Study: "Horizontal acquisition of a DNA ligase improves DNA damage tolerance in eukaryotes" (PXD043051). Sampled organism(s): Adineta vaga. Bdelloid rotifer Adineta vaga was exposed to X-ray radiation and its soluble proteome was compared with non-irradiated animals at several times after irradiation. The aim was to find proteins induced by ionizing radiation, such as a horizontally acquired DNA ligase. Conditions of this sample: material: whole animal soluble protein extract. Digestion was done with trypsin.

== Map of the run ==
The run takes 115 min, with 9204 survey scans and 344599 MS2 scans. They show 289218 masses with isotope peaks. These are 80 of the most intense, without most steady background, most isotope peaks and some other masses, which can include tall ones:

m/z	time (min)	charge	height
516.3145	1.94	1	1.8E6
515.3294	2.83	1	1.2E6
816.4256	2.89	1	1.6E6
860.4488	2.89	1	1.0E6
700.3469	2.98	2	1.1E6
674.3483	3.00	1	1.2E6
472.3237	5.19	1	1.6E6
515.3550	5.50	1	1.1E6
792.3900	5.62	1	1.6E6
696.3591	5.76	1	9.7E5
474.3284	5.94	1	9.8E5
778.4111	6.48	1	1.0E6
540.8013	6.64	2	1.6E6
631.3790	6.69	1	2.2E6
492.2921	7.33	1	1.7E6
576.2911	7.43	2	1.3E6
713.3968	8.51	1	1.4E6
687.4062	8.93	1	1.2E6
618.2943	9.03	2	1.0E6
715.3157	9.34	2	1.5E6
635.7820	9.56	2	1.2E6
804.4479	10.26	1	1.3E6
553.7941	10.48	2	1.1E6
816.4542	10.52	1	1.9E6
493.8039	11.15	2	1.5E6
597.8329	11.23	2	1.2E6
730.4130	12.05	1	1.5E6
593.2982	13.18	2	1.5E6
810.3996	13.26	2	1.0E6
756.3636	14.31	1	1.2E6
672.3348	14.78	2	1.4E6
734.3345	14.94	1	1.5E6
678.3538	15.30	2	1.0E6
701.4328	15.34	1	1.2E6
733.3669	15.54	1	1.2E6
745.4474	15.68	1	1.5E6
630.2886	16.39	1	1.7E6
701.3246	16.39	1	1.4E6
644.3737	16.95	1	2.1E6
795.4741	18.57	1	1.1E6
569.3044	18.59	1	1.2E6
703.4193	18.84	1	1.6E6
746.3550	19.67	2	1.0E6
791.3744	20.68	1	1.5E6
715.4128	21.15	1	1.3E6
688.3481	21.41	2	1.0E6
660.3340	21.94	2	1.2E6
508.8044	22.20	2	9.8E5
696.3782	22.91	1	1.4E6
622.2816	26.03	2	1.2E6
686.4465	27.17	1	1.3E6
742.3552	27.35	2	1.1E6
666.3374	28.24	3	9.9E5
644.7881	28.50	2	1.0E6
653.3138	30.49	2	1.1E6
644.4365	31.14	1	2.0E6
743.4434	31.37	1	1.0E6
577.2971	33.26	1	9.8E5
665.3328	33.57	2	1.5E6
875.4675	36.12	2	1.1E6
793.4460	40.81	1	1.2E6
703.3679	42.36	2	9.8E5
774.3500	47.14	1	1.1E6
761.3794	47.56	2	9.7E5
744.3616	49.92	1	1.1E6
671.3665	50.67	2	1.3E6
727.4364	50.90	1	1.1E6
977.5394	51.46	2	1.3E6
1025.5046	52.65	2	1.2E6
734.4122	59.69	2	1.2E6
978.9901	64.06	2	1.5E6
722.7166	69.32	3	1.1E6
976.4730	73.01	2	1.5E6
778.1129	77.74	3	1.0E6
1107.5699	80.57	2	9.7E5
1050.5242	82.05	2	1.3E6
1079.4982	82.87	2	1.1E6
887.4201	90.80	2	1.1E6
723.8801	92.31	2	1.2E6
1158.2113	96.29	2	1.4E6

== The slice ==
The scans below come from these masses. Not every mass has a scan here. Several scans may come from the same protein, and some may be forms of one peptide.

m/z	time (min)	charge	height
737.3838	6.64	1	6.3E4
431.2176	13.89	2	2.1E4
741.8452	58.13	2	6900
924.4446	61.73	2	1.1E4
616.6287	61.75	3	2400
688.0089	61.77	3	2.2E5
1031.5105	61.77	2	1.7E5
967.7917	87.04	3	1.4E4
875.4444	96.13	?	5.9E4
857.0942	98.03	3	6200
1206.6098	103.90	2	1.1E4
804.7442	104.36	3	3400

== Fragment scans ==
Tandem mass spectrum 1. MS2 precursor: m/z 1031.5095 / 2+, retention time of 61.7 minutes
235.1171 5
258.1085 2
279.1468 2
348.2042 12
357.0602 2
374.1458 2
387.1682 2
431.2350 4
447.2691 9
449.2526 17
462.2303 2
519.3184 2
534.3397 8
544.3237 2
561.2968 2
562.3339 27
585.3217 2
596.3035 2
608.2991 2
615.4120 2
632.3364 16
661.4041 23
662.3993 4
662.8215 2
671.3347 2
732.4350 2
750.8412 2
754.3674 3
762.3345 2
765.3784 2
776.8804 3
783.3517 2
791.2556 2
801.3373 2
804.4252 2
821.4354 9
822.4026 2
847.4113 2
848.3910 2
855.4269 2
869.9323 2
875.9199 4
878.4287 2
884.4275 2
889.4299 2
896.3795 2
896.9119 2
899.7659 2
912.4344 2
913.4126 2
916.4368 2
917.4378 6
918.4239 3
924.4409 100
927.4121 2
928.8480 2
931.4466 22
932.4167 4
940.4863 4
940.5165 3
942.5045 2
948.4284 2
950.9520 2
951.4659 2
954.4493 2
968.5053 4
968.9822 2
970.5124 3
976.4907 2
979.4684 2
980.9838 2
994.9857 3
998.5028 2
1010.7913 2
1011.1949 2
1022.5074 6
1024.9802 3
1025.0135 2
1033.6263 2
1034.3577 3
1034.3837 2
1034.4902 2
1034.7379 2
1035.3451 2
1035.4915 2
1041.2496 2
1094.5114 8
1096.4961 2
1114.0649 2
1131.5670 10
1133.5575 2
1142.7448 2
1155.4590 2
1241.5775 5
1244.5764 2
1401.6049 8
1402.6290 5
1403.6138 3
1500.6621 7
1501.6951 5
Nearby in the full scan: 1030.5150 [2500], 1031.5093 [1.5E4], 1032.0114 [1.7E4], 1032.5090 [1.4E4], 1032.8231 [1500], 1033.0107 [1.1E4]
Peptide call: TVPHIVC[Propionamide]FYPSDAVSAER
Confidence: speculative, 30%
Competing matches: something unlisted (fair, 70%)
Source protein: transketolase (XAT740_LOCUS20457, A0A814S290, Adineta ricciae), if the peptide is right
Ion assignments: 931.45: y9, 632.34: y6, 1131.57: b9, 821.44: b7, 1094.51: y10, 1022.51: precursor-H2O++, 1241.58: y11, 968.51: b8, 561.30: y5, 462.23: y4, 980.98: y17++

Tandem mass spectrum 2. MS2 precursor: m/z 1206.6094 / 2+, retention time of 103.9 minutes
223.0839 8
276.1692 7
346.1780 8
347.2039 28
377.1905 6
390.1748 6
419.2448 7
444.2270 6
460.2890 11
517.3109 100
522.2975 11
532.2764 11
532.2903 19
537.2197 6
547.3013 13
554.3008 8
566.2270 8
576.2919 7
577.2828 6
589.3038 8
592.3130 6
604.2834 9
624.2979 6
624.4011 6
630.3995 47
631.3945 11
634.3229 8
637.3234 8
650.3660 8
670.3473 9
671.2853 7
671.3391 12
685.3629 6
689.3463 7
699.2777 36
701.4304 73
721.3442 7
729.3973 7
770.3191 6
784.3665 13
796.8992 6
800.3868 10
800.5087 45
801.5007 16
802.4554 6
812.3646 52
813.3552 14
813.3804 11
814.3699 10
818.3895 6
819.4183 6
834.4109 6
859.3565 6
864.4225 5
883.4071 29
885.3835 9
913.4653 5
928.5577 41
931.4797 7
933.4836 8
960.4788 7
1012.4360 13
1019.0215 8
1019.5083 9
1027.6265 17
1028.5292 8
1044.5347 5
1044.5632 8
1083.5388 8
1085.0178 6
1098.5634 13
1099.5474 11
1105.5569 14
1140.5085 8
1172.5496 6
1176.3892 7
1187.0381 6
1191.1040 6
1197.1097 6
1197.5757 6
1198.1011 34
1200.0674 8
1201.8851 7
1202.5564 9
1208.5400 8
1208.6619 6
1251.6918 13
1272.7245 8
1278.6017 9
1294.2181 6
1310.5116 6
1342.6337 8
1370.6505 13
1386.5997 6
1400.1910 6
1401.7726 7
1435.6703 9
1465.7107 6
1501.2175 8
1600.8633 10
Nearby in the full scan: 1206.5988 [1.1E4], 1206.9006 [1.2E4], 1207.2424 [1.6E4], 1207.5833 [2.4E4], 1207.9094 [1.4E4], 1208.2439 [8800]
Peptide call: FVEC[Carbamidomethyl]YIAEQNMVQVAIGIATR
Confidence: firm, 99%
Source protein: transketolase (XAT740_LOCUS20457, A0A814S290, Adineta ricciae)
Ion assignments: 517.31: y5, 701.43: y7, 812.36: b6, 630.40: y6, 800.51: y8, 928.56: y9, 699.28: b5, 1198.10: precursor-NH3++, 883.41: b7, 347.20: y3, 1027.63: y10, 784.37: a6, 1012.44: b8, 460.29: y4, 1600.86: y15, 1140.51: b9, 566.23: int(EC[Carbamidomethyl]YI), 1019.02: y18++, 1083.54: y19++, 1272.72: y12, 671.29: a5, 276.17: y2

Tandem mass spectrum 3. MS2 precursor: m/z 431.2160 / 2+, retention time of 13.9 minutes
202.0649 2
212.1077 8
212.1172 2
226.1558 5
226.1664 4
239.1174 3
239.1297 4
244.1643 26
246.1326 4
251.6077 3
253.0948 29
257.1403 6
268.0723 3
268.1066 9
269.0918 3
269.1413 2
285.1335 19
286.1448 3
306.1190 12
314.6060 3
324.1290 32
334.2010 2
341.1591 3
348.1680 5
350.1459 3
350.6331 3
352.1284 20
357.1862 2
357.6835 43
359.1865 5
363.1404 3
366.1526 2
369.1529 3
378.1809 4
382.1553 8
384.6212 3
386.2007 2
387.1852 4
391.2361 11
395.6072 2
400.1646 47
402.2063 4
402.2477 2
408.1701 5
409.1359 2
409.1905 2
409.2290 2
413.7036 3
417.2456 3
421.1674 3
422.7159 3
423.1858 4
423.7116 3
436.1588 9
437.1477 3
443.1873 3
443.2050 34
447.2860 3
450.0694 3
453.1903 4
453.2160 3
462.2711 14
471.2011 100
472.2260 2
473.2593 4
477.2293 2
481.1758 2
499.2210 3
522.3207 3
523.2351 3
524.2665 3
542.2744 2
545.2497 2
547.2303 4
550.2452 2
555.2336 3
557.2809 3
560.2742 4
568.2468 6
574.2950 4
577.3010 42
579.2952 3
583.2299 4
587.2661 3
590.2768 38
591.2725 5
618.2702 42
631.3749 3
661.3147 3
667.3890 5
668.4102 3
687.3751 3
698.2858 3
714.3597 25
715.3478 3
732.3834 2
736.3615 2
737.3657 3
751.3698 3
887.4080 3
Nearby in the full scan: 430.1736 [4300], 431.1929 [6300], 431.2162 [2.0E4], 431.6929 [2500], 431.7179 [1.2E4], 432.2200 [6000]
Peptide call: FHDAFPK
Confidence: firm, 99%
Source protein: transketolase (XAT740_LOCUS20457, A0A814S290, Adineta ricciae)
Ion assignments: 471.20: b4, 400.16: b3, 357.68: y6++, 618.27: b5, 577.30: y5, 590.28: a5, 443.21: a4, 324.13: int(HDA), 253.09: int(HD), 244.16: y2, 714.36: y6, 285.13: b2, 462.27: y4, 391.24: y3, 382.16: b3-H2O, 257.14: a2, 226.16: y2-H2O, 453.19: b4-H2O, 560.27: y5-NH3

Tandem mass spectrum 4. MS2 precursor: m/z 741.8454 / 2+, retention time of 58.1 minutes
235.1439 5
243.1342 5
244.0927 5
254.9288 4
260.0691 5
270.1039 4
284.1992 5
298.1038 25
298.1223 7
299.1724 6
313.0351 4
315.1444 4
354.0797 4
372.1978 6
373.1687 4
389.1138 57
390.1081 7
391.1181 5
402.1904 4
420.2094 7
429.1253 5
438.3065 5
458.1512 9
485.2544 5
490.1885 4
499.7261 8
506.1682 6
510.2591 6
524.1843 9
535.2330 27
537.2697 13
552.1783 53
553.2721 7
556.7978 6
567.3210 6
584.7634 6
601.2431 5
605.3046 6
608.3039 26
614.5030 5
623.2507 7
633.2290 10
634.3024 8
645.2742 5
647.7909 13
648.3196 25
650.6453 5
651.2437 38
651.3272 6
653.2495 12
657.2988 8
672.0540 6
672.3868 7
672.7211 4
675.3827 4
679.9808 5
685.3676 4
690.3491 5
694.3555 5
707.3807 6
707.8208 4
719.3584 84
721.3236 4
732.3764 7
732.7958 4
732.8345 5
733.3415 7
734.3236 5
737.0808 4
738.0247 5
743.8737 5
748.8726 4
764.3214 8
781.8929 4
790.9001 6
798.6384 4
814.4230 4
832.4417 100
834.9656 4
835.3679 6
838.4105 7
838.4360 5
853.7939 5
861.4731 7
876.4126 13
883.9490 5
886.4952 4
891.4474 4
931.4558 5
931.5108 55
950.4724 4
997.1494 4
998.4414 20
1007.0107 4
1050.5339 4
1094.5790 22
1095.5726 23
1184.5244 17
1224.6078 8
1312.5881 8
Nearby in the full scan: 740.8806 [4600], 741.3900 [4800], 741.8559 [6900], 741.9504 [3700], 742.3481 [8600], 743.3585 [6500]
Peptide call: [Formyl]-AC[Carbamidomethyl]EYVIALDGDTK
Confidence: good, 90%
Source protein: transketolase (XAT740_LOCUS20457, A0A814S290, Adineta ricciae)
Ion assignments: 832.44: y8, 719.36: y7, 389.11: b3, 931.51: y9, 552.18: b4, 651.24: b5, 535.23: y5, 648.32: y6, 1095.57: y10 13C, 1094.58: y10, 633.23: b5-H2O, 524.18: a4, 764.32: b6, 733.34: precursor-H2O++ 13C, 420.21: y4, 623.25: a5, 835.37: b7, 260.07: b2, 732.83: precursor-H2O++, 284.20: int(VIA), 814.42: y8-H2O

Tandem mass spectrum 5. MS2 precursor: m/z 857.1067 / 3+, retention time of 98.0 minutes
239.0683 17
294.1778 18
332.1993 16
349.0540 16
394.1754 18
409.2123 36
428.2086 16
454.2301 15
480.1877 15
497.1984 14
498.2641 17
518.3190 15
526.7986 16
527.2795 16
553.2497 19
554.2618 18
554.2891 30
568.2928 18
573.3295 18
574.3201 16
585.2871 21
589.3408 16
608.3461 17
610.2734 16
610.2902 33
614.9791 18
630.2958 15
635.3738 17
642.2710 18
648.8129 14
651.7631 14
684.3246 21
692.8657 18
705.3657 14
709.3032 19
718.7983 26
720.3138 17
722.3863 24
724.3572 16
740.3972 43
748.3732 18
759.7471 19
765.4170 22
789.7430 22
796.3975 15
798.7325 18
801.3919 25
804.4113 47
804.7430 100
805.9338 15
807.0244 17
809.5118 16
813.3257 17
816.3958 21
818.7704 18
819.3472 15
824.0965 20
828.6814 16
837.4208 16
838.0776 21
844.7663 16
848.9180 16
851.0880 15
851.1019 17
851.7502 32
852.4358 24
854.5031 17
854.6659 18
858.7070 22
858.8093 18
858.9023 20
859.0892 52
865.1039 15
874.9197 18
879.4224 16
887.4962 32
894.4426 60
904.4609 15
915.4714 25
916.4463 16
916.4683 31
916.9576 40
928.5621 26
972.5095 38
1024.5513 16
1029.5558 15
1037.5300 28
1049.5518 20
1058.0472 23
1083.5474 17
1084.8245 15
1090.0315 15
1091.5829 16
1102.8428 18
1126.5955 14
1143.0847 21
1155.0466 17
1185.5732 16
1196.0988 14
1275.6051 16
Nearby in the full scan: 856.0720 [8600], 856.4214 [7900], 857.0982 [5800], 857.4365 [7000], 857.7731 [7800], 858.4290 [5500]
Peptide call: RFVEC[Carbamidomethyl]YIAEQNMVQVAIGIATR selected as M+1
Confidence: speculative, 20%
Competing matches: RFVEC[Carbamidomethyl]YIAEQN[Deamidated]MVQVAIGIATR (speculative, 10%); something unlisted (fair, 70%)
Source protein: transketolase (XAT740_LOCUS20457, A0A814S290, Adineta ricciae), if the peptide is right
Ion assignments, taking the likeliest candidate: 804.74: y21+++, 928.56: y9, 765.42: y14++, 851.10: precursor-NH3+++, 1083.55: y19++, 648.81: b10++

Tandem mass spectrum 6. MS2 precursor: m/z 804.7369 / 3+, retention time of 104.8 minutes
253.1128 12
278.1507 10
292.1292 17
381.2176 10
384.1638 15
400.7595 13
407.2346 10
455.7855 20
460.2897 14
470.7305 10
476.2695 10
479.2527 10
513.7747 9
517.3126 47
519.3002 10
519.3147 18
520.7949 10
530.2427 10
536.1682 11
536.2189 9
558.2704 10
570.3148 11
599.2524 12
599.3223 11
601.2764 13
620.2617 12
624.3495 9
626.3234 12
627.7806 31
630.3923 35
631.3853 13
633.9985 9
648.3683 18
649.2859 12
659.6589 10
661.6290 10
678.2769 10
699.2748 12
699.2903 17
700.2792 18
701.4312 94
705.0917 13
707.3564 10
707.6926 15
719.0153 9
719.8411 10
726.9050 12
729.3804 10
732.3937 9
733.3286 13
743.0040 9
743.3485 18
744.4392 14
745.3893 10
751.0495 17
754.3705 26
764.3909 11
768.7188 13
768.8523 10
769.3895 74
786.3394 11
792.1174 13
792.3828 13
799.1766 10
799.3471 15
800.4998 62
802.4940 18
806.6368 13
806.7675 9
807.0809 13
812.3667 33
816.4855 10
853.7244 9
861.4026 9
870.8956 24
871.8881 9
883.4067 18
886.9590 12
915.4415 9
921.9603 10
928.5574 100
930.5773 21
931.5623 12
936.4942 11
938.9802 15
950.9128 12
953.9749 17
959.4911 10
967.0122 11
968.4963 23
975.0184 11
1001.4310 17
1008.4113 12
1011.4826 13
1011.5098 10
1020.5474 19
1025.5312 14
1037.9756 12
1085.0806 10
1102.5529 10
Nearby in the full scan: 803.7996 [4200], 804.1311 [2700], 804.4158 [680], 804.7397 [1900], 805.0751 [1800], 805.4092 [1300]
Same neutral mass as scan 2, at another charge. Recurring here: scan 2's b6, b7, y4, y5, y6, y7, y8 and y9.
Peptide call: FVEC[Carbamidomethyl]YIAEQNMVQVAIGIATR
Confidence: firm, 99%
Source protein: transketolase (XAT740_LOCUS20457, A0A814S290, Adineta ricciae)
Ion assignments: 928.56: y9, 701.43: y7, 800.50: y8, 517.31: y5, 630.39: y6, 812.37: b6, 455.79: y9-H2O++, 883.41: b7, 460.29: y4, 400.76: y8++, 699.27: b5, 536.22: b4

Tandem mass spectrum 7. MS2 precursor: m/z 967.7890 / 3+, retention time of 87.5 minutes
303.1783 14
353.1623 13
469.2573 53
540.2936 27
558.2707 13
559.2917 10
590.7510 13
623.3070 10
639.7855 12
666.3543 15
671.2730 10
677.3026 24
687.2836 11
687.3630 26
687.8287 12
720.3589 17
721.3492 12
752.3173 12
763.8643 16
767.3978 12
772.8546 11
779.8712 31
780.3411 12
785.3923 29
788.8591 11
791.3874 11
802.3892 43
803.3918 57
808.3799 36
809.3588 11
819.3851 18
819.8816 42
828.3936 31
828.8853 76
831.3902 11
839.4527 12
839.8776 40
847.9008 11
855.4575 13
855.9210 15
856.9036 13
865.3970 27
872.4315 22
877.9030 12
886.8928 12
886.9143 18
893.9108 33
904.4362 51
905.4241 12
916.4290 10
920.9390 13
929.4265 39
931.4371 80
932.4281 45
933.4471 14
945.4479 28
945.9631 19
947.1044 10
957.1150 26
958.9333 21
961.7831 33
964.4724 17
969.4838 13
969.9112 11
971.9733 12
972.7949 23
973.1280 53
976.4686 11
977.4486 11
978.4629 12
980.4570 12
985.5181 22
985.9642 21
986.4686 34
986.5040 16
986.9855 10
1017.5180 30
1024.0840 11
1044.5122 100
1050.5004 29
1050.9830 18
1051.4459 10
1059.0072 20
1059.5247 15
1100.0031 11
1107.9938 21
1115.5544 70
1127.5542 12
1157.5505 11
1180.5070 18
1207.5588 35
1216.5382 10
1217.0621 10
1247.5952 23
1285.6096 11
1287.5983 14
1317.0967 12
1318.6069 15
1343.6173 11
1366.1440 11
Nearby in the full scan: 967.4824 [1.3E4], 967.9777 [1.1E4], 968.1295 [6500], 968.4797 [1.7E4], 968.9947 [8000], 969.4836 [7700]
Peptide call: unassigned

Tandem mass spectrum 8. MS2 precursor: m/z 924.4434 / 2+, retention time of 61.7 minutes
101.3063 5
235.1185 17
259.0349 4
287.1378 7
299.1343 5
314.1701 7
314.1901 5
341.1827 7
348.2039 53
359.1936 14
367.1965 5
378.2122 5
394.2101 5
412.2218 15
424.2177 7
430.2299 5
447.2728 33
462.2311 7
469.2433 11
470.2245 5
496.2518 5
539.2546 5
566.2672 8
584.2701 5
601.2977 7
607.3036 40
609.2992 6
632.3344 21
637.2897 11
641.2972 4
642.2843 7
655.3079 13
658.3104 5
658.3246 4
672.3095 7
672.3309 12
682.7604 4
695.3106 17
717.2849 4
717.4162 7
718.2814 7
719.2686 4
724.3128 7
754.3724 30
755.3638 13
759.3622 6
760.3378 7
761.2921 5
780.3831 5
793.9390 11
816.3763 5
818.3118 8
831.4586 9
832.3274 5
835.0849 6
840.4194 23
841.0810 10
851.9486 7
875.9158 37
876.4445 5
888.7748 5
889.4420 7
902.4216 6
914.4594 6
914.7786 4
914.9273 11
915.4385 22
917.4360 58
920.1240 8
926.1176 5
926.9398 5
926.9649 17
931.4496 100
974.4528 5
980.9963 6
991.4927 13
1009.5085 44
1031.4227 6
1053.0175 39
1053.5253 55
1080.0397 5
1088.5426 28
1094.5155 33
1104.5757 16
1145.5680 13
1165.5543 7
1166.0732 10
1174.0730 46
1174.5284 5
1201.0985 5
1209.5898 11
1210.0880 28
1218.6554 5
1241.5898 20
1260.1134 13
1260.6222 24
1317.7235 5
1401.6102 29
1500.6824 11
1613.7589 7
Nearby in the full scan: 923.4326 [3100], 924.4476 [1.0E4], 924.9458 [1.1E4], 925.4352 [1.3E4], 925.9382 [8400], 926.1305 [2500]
Peptide call: PHIVC[Carbamidomethyl]FYPSDAVSAER
Confidence: firm, 99%
Source protein: transketolase (XAT740_LOCUS20457, A0A814S290, Adineta ricciae)
Ion assignments: 931.45: y9, 917.44: b7, 348.20: b3, 607.30: b5, 875.92: y15++, 1094.52: y10, 447.27: b4, 754.37: b6, 1401.61: y12, 915.44: precursor-H2O++, 632.33: y6, 1241.59: y11, 235.12: b2, 1500.68: y13, 287.14: y2-NH3, 1613.76: y14, 889.44: a7, 462.23: y4, 470.22: int(PSDAV)

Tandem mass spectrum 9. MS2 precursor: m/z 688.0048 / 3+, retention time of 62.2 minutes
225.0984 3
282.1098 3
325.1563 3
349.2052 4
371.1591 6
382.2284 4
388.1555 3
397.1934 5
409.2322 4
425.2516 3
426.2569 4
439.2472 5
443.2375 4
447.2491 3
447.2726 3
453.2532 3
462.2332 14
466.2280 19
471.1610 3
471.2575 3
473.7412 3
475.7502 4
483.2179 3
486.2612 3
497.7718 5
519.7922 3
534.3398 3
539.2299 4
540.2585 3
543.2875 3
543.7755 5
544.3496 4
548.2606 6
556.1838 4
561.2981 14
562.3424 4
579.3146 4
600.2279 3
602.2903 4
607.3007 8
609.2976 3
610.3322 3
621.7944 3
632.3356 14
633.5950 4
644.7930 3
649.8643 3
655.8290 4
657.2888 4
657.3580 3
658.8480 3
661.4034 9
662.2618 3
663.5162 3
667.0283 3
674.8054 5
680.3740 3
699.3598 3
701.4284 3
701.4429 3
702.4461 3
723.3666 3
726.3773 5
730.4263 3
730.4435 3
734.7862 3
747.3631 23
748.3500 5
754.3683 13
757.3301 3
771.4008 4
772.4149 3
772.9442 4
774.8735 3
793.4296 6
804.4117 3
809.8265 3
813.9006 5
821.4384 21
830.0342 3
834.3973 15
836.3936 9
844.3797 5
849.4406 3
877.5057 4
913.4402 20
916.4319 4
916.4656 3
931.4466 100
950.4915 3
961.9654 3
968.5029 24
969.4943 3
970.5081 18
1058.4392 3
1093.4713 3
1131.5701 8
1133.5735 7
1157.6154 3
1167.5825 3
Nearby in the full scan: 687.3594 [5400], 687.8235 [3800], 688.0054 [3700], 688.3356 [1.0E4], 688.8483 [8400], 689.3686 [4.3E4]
Peptide call: TVPHIVC[Propionamide]FYPSDAVSAER
Confidence: speculative, 35%
Competing matches: something unlisted (fair, 65%)
Source protein: transketolase (XAT740_LOCUS20457, A0A814S290, Adineta ricciae), if the peptide is right
Ion assignments: 931.45: y9, 968.50: b8, 747.36: y7, 821.44: b7, 913.44: y9-H2O, 466.23: y9++, 834.40: y8, 462.23: y4, 561.30: y5, 632.34: y6, 1131.57: b9, 371.16: int(PSDA), 475.75: b8-H2O++, 447.27: int(VPHI), 543.29: y5-H2O, 950.49: b8-H2O

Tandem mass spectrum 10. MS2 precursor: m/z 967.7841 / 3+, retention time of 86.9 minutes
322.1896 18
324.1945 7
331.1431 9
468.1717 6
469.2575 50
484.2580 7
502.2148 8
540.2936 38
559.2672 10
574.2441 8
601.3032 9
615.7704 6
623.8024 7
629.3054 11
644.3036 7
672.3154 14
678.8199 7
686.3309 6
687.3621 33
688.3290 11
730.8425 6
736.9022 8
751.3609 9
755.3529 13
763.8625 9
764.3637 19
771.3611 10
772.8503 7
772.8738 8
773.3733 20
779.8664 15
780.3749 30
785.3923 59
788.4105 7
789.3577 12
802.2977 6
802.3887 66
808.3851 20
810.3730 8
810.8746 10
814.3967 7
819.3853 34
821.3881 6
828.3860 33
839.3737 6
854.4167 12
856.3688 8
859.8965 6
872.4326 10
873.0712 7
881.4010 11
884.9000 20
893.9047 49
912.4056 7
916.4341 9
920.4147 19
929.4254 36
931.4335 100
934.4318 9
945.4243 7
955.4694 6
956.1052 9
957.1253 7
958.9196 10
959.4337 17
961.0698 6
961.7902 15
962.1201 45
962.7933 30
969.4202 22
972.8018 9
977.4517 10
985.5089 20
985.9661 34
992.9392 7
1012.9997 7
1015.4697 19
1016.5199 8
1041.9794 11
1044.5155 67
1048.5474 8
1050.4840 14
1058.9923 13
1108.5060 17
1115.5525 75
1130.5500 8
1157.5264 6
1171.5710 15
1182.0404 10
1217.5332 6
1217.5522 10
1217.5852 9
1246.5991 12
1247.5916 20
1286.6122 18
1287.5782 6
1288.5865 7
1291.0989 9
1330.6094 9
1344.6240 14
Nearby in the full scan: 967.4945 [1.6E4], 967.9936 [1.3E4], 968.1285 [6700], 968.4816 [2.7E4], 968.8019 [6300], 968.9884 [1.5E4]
Peptide call: none found

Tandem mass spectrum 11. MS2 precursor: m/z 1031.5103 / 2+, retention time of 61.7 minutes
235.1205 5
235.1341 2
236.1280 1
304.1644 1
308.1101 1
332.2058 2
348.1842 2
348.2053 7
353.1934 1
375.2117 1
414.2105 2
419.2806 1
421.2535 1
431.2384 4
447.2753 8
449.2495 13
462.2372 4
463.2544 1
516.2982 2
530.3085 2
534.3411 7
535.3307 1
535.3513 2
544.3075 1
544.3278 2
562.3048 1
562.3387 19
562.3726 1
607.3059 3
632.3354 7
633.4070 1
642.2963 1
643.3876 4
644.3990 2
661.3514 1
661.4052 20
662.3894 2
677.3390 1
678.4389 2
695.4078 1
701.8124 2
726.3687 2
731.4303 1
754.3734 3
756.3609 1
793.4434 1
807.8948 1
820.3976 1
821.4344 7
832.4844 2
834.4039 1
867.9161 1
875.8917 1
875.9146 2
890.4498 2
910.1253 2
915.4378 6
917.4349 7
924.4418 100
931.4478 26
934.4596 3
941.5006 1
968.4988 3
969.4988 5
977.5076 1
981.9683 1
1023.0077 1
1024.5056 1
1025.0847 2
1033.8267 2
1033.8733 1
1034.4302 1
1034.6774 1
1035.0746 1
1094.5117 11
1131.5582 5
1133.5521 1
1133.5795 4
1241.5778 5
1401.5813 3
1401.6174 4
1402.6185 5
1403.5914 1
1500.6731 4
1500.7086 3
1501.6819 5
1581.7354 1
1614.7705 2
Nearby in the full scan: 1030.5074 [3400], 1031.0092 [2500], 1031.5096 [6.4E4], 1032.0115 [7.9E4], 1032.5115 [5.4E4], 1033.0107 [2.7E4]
Peptide call: TVPHIVC[Propionamide]FYPSDAVSAER
Confidence: tentative, 40%
Competing matches: something unlisted (tentative, 60%)
Source protein: transketolase (XAT740_LOCUS20457, A0A814S290, Adineta ricciae), if the peptide is right
Ion assignments: 931.45: y9, 1094.51: y10, 821.43: b7, 632.34: y6, 1131.56: b9, 1241.58: y11, 462.24: y4, 968.50: b8, 530.31: b5-H2O, 793.44: a7, 834.40: y8, 1023.01: precursor-NH3++, 304.16: y2

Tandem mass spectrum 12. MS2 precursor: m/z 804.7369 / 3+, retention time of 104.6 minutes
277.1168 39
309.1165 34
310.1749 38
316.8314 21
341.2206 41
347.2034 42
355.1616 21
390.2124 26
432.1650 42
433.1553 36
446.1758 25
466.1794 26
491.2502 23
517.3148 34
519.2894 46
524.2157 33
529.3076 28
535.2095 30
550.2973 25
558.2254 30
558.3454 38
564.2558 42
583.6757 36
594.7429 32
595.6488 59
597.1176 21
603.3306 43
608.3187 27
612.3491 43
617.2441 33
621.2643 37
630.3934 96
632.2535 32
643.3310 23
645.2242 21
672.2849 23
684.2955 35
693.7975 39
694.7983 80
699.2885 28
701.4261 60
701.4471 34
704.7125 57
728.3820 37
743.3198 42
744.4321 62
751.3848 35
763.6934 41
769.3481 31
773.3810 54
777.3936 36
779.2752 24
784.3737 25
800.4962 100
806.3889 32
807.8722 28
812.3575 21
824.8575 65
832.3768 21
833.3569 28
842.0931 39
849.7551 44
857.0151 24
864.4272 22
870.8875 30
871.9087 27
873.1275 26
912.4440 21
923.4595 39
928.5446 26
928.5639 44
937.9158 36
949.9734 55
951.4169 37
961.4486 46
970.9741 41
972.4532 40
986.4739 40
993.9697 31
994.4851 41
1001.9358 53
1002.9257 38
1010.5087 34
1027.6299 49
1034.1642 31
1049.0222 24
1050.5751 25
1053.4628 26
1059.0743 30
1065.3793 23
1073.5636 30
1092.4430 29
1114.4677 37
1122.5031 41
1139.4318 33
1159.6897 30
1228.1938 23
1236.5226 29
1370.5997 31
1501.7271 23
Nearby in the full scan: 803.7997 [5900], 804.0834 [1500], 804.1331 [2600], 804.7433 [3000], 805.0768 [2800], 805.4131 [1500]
The same precursor as scan 6 and at about the same time. Shared peaks include scan 6's b5, b6, y5, y6, y7, y8 and y9.
Peptide call: FVEC[Carbamidomethyl]YIAEQNMVQVAIGIATR
Confidence: good, 90%
Source protein: transketolase (XAT740_LOCUS20457, A0A814S290, Adineta ricciae)
Ion assignments: 800.50: y8, 630.39: y6, 701.43: y7, 1027.63: y10, 928.56: y9, 347.20: y3, 1122.50: b9-H2O, 1010.51: y18-NH3++, 517.31: y5, 1236.52: b10-H2O, 699.29: b5, 784.37: a6, 812.36: b6

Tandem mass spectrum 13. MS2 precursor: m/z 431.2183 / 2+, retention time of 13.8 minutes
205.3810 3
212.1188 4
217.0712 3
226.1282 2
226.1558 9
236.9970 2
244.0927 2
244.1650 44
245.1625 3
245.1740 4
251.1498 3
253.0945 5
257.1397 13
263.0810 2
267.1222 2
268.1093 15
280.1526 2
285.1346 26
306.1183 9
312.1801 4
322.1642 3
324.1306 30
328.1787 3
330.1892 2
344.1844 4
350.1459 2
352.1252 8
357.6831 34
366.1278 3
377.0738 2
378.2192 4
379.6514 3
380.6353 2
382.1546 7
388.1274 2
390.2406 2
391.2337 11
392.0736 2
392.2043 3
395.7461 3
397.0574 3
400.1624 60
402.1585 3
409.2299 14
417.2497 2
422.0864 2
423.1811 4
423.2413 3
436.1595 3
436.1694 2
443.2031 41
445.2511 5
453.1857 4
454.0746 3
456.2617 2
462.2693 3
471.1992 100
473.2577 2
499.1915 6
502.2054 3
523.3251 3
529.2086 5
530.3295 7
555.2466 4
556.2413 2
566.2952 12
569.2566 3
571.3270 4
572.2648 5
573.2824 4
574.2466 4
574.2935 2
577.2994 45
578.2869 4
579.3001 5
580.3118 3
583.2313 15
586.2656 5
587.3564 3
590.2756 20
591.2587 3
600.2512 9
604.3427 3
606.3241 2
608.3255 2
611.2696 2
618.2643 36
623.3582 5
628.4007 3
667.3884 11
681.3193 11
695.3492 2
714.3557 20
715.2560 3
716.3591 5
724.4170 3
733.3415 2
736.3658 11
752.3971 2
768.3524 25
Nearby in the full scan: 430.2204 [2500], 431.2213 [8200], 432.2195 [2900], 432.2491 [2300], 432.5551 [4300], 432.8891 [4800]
Same precursor as scan 3 and at about the same time. Recurring here: that scan's b4, b5, y2, y3, y4, y5, y6 and y6++.
Peptide call: FHDAFPK
Confidence: firm, 98%
Source protein: transketolase (XAT740_LOCUS20457, A0A814S290, Adineta ricciae)
Ion assignments: 471.20: b4, 400.16: b3, 577.30: y5, 244.17: y2, 443.20: a4, 618.26: b5, 357.68: y6++, 324.13: int(HDA), 285.13: b2, 714.36: y6, 590.28: a5, 257.14: a2, 391.23: y3, 600.25: b5-H2O, 226.16: y2-H2O, 382.15: b3-H2O, 445.25: y4-NH3, 253.09: int(HD), 453.19: b4-H2O, 462.27: y4, 280.15: y5-H2O++, 267.12: b2-H2O

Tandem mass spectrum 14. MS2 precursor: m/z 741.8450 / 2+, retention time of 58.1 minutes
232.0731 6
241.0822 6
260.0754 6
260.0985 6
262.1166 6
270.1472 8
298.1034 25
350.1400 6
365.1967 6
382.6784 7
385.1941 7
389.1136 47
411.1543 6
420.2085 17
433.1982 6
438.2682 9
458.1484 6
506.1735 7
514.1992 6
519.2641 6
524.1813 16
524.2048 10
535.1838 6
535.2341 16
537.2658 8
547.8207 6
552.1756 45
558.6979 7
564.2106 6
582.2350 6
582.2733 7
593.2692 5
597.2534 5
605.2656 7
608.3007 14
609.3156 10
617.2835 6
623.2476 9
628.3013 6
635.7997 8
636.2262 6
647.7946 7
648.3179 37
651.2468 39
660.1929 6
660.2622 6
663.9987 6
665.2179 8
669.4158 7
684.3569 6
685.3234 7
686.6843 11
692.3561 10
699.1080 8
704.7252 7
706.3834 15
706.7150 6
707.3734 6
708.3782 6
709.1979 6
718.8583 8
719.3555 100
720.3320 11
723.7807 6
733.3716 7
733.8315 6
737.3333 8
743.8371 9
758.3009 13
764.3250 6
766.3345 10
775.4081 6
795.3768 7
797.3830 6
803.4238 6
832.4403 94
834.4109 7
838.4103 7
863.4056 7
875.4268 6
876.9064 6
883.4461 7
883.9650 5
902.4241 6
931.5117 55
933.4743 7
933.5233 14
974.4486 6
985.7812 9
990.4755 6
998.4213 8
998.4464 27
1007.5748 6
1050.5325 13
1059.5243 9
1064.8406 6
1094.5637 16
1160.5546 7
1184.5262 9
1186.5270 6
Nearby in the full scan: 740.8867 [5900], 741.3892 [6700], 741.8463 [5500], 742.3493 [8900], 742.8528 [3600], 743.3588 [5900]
Same precursor as scan 4 and at about the same time. Recurring here: that scan's b6, y4, y5, y6, y7, y8, y9 and y10.
Peptide call: [Formyl]-AC[Carbamidomethyl]EYVIALDGDTK
Confidence: good, 90%
Source protein: transketolase (XAT740_LOCUS20457, A0A814S290, Adineta ricciae)
Ion assignments: 719.36: y7, 832.44: y8, 931.51: y9, 389.11: b3, 552.18: b4, 651.25: b5, 648.32: y6, 420.21: y4, 1094.56: y10, 524.18: a4, 535.23: y5, 623.25: a5, 232.07: a2, 764.33: b6

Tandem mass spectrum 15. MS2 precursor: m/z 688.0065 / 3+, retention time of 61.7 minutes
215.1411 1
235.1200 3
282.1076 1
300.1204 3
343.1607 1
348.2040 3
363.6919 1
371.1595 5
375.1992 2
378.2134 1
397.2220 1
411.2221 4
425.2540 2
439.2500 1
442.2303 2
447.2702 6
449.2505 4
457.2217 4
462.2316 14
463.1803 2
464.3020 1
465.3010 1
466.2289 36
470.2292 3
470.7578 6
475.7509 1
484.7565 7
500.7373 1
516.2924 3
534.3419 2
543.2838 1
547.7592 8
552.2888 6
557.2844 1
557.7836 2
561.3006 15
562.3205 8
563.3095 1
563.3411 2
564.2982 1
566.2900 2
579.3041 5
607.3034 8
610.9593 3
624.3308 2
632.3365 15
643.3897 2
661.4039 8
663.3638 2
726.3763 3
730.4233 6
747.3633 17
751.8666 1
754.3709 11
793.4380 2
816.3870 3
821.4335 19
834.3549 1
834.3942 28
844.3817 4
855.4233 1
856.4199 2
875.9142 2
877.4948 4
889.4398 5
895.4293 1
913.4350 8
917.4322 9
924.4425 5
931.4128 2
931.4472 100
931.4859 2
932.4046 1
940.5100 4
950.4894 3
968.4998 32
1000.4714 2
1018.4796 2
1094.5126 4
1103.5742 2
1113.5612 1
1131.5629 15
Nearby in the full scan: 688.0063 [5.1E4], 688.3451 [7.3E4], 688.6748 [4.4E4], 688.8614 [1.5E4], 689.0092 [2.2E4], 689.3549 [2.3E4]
Compared with scan 8, the neutral mass is about 214.13 Da heavier. Recurring here: scan 8's y4, y6, y9 and y10. Moved by the same mass: that scan's b5 to 821.43 (b7 here), b6 to 968.50 (b8 here), b7 to 1131.56 (b9 here).
Peptide call: TVPHIVC[Propionamide]FYPSDAVSAER
Confidence: fair, 70%
Competing matches: something unlisted (speculative, 30%)
Source protein: transketolase (XAT740_LOCUS20457, A0A814S290, Adineta ricciae), if the peptide is right
Ion assignments: 931.45: y9, 466.23: y9++, 968.50: b8, 834.39: y8, 821.43: b7, 747.36: y7, 632.34: y6, 1131.56: b9, 561.30: y5, 462.23: y4, 913.44: y9-H2O, 547.76: y10++, 484.76: b8++, 447.27: int(VPHI), 371.16: int(PSDA), 940.51: a8, 411.22: b7++, 457.22: y9-H2O++, 1094.51: y10, 816.39: y8-H2O, 348.20: int(PHI), 300.12: int(PSD), 950.49: b8-H2O, 235.12: int(PH), 1103.57: a9, 566.29: b9++, 375.20: y3, 793.44: a7, 463.18: int(YPSD), 282.11: int(PSD-H2O), 475.75: b8-H2O++, 543.28: y5-H2O, 557.28: b9-H2O++, 1113.56: b9-H2O

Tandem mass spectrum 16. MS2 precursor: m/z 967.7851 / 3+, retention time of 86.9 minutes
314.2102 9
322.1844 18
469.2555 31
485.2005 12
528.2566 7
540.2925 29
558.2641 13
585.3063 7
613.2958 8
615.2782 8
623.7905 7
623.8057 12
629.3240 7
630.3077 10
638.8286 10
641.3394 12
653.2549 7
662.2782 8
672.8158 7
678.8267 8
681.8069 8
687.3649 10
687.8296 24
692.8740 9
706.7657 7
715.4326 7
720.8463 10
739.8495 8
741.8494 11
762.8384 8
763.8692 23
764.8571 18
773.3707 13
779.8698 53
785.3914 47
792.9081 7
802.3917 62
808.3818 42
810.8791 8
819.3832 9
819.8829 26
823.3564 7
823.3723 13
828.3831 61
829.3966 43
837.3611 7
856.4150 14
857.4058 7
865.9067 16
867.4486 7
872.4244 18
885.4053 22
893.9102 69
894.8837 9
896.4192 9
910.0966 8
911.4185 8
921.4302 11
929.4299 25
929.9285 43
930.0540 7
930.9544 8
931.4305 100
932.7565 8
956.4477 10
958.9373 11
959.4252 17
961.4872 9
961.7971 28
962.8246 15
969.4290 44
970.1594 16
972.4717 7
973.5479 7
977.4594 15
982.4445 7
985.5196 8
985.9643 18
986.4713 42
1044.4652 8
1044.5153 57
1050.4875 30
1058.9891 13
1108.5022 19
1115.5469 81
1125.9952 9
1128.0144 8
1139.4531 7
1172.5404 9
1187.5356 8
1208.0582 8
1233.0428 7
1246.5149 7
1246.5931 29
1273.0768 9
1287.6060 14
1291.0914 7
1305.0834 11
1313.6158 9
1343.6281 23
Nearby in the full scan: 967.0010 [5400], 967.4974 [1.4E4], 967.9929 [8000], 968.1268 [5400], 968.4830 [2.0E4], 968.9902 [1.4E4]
Peptide call: none found

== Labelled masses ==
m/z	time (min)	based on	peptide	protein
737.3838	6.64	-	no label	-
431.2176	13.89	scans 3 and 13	FHDAFPK	transketolase (A0A814S290)
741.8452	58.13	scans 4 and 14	[Formyl]-AC[Carbamidomethyl]EYVIALDGDTK	transketolase (A0A814S290)
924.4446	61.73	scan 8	PHIVC[Carbamidomethyl]FYPSDAVSAER	transketolase (A0A814S290)
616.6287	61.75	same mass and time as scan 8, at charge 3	PHIVC[Carbamidomethyl]FYPSDAVSAER	transketolase (A0A814S290)
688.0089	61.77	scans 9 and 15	TVPHIVC[Propionamide]FYPSDAVSAER (uncertain)	transketolase (A0A814S290), if the peptide is right
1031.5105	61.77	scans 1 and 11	TVPHIVC[Propionamide]FYPSDAVSAER (only a guess)	transketolase (A0A814S290), if the peptide is right
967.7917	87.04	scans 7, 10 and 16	no label	-
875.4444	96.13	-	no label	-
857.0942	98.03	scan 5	RFVEC[Carbamidomethyl]YIAEQNMVQVAIGIATR selected as M+1 (only a guess)	transketolase (A0A814S290), if the peptide is right
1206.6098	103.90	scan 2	FVEC[Carbamidomethyl]YIAEQNMVQVAIGIATR	transketolase (A0A814S290)
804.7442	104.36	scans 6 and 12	FVEC[Carbamidomethyl]YIAEQNMVQVAIGIATR	transketolase (A0A814S290)

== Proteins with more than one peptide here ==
- Scans 2, 3, 4, 6, 8, 12, 13 and 14: 4 peptides of transketolase (XAT740_LOCUS20457, A0A814S290, Adineta ricciae). These scans cover residues 331-343, 351-357, 359-379 and 441-456 of its 620 residues. Scans 1, 5, 9, 11 and 15 may belong here too.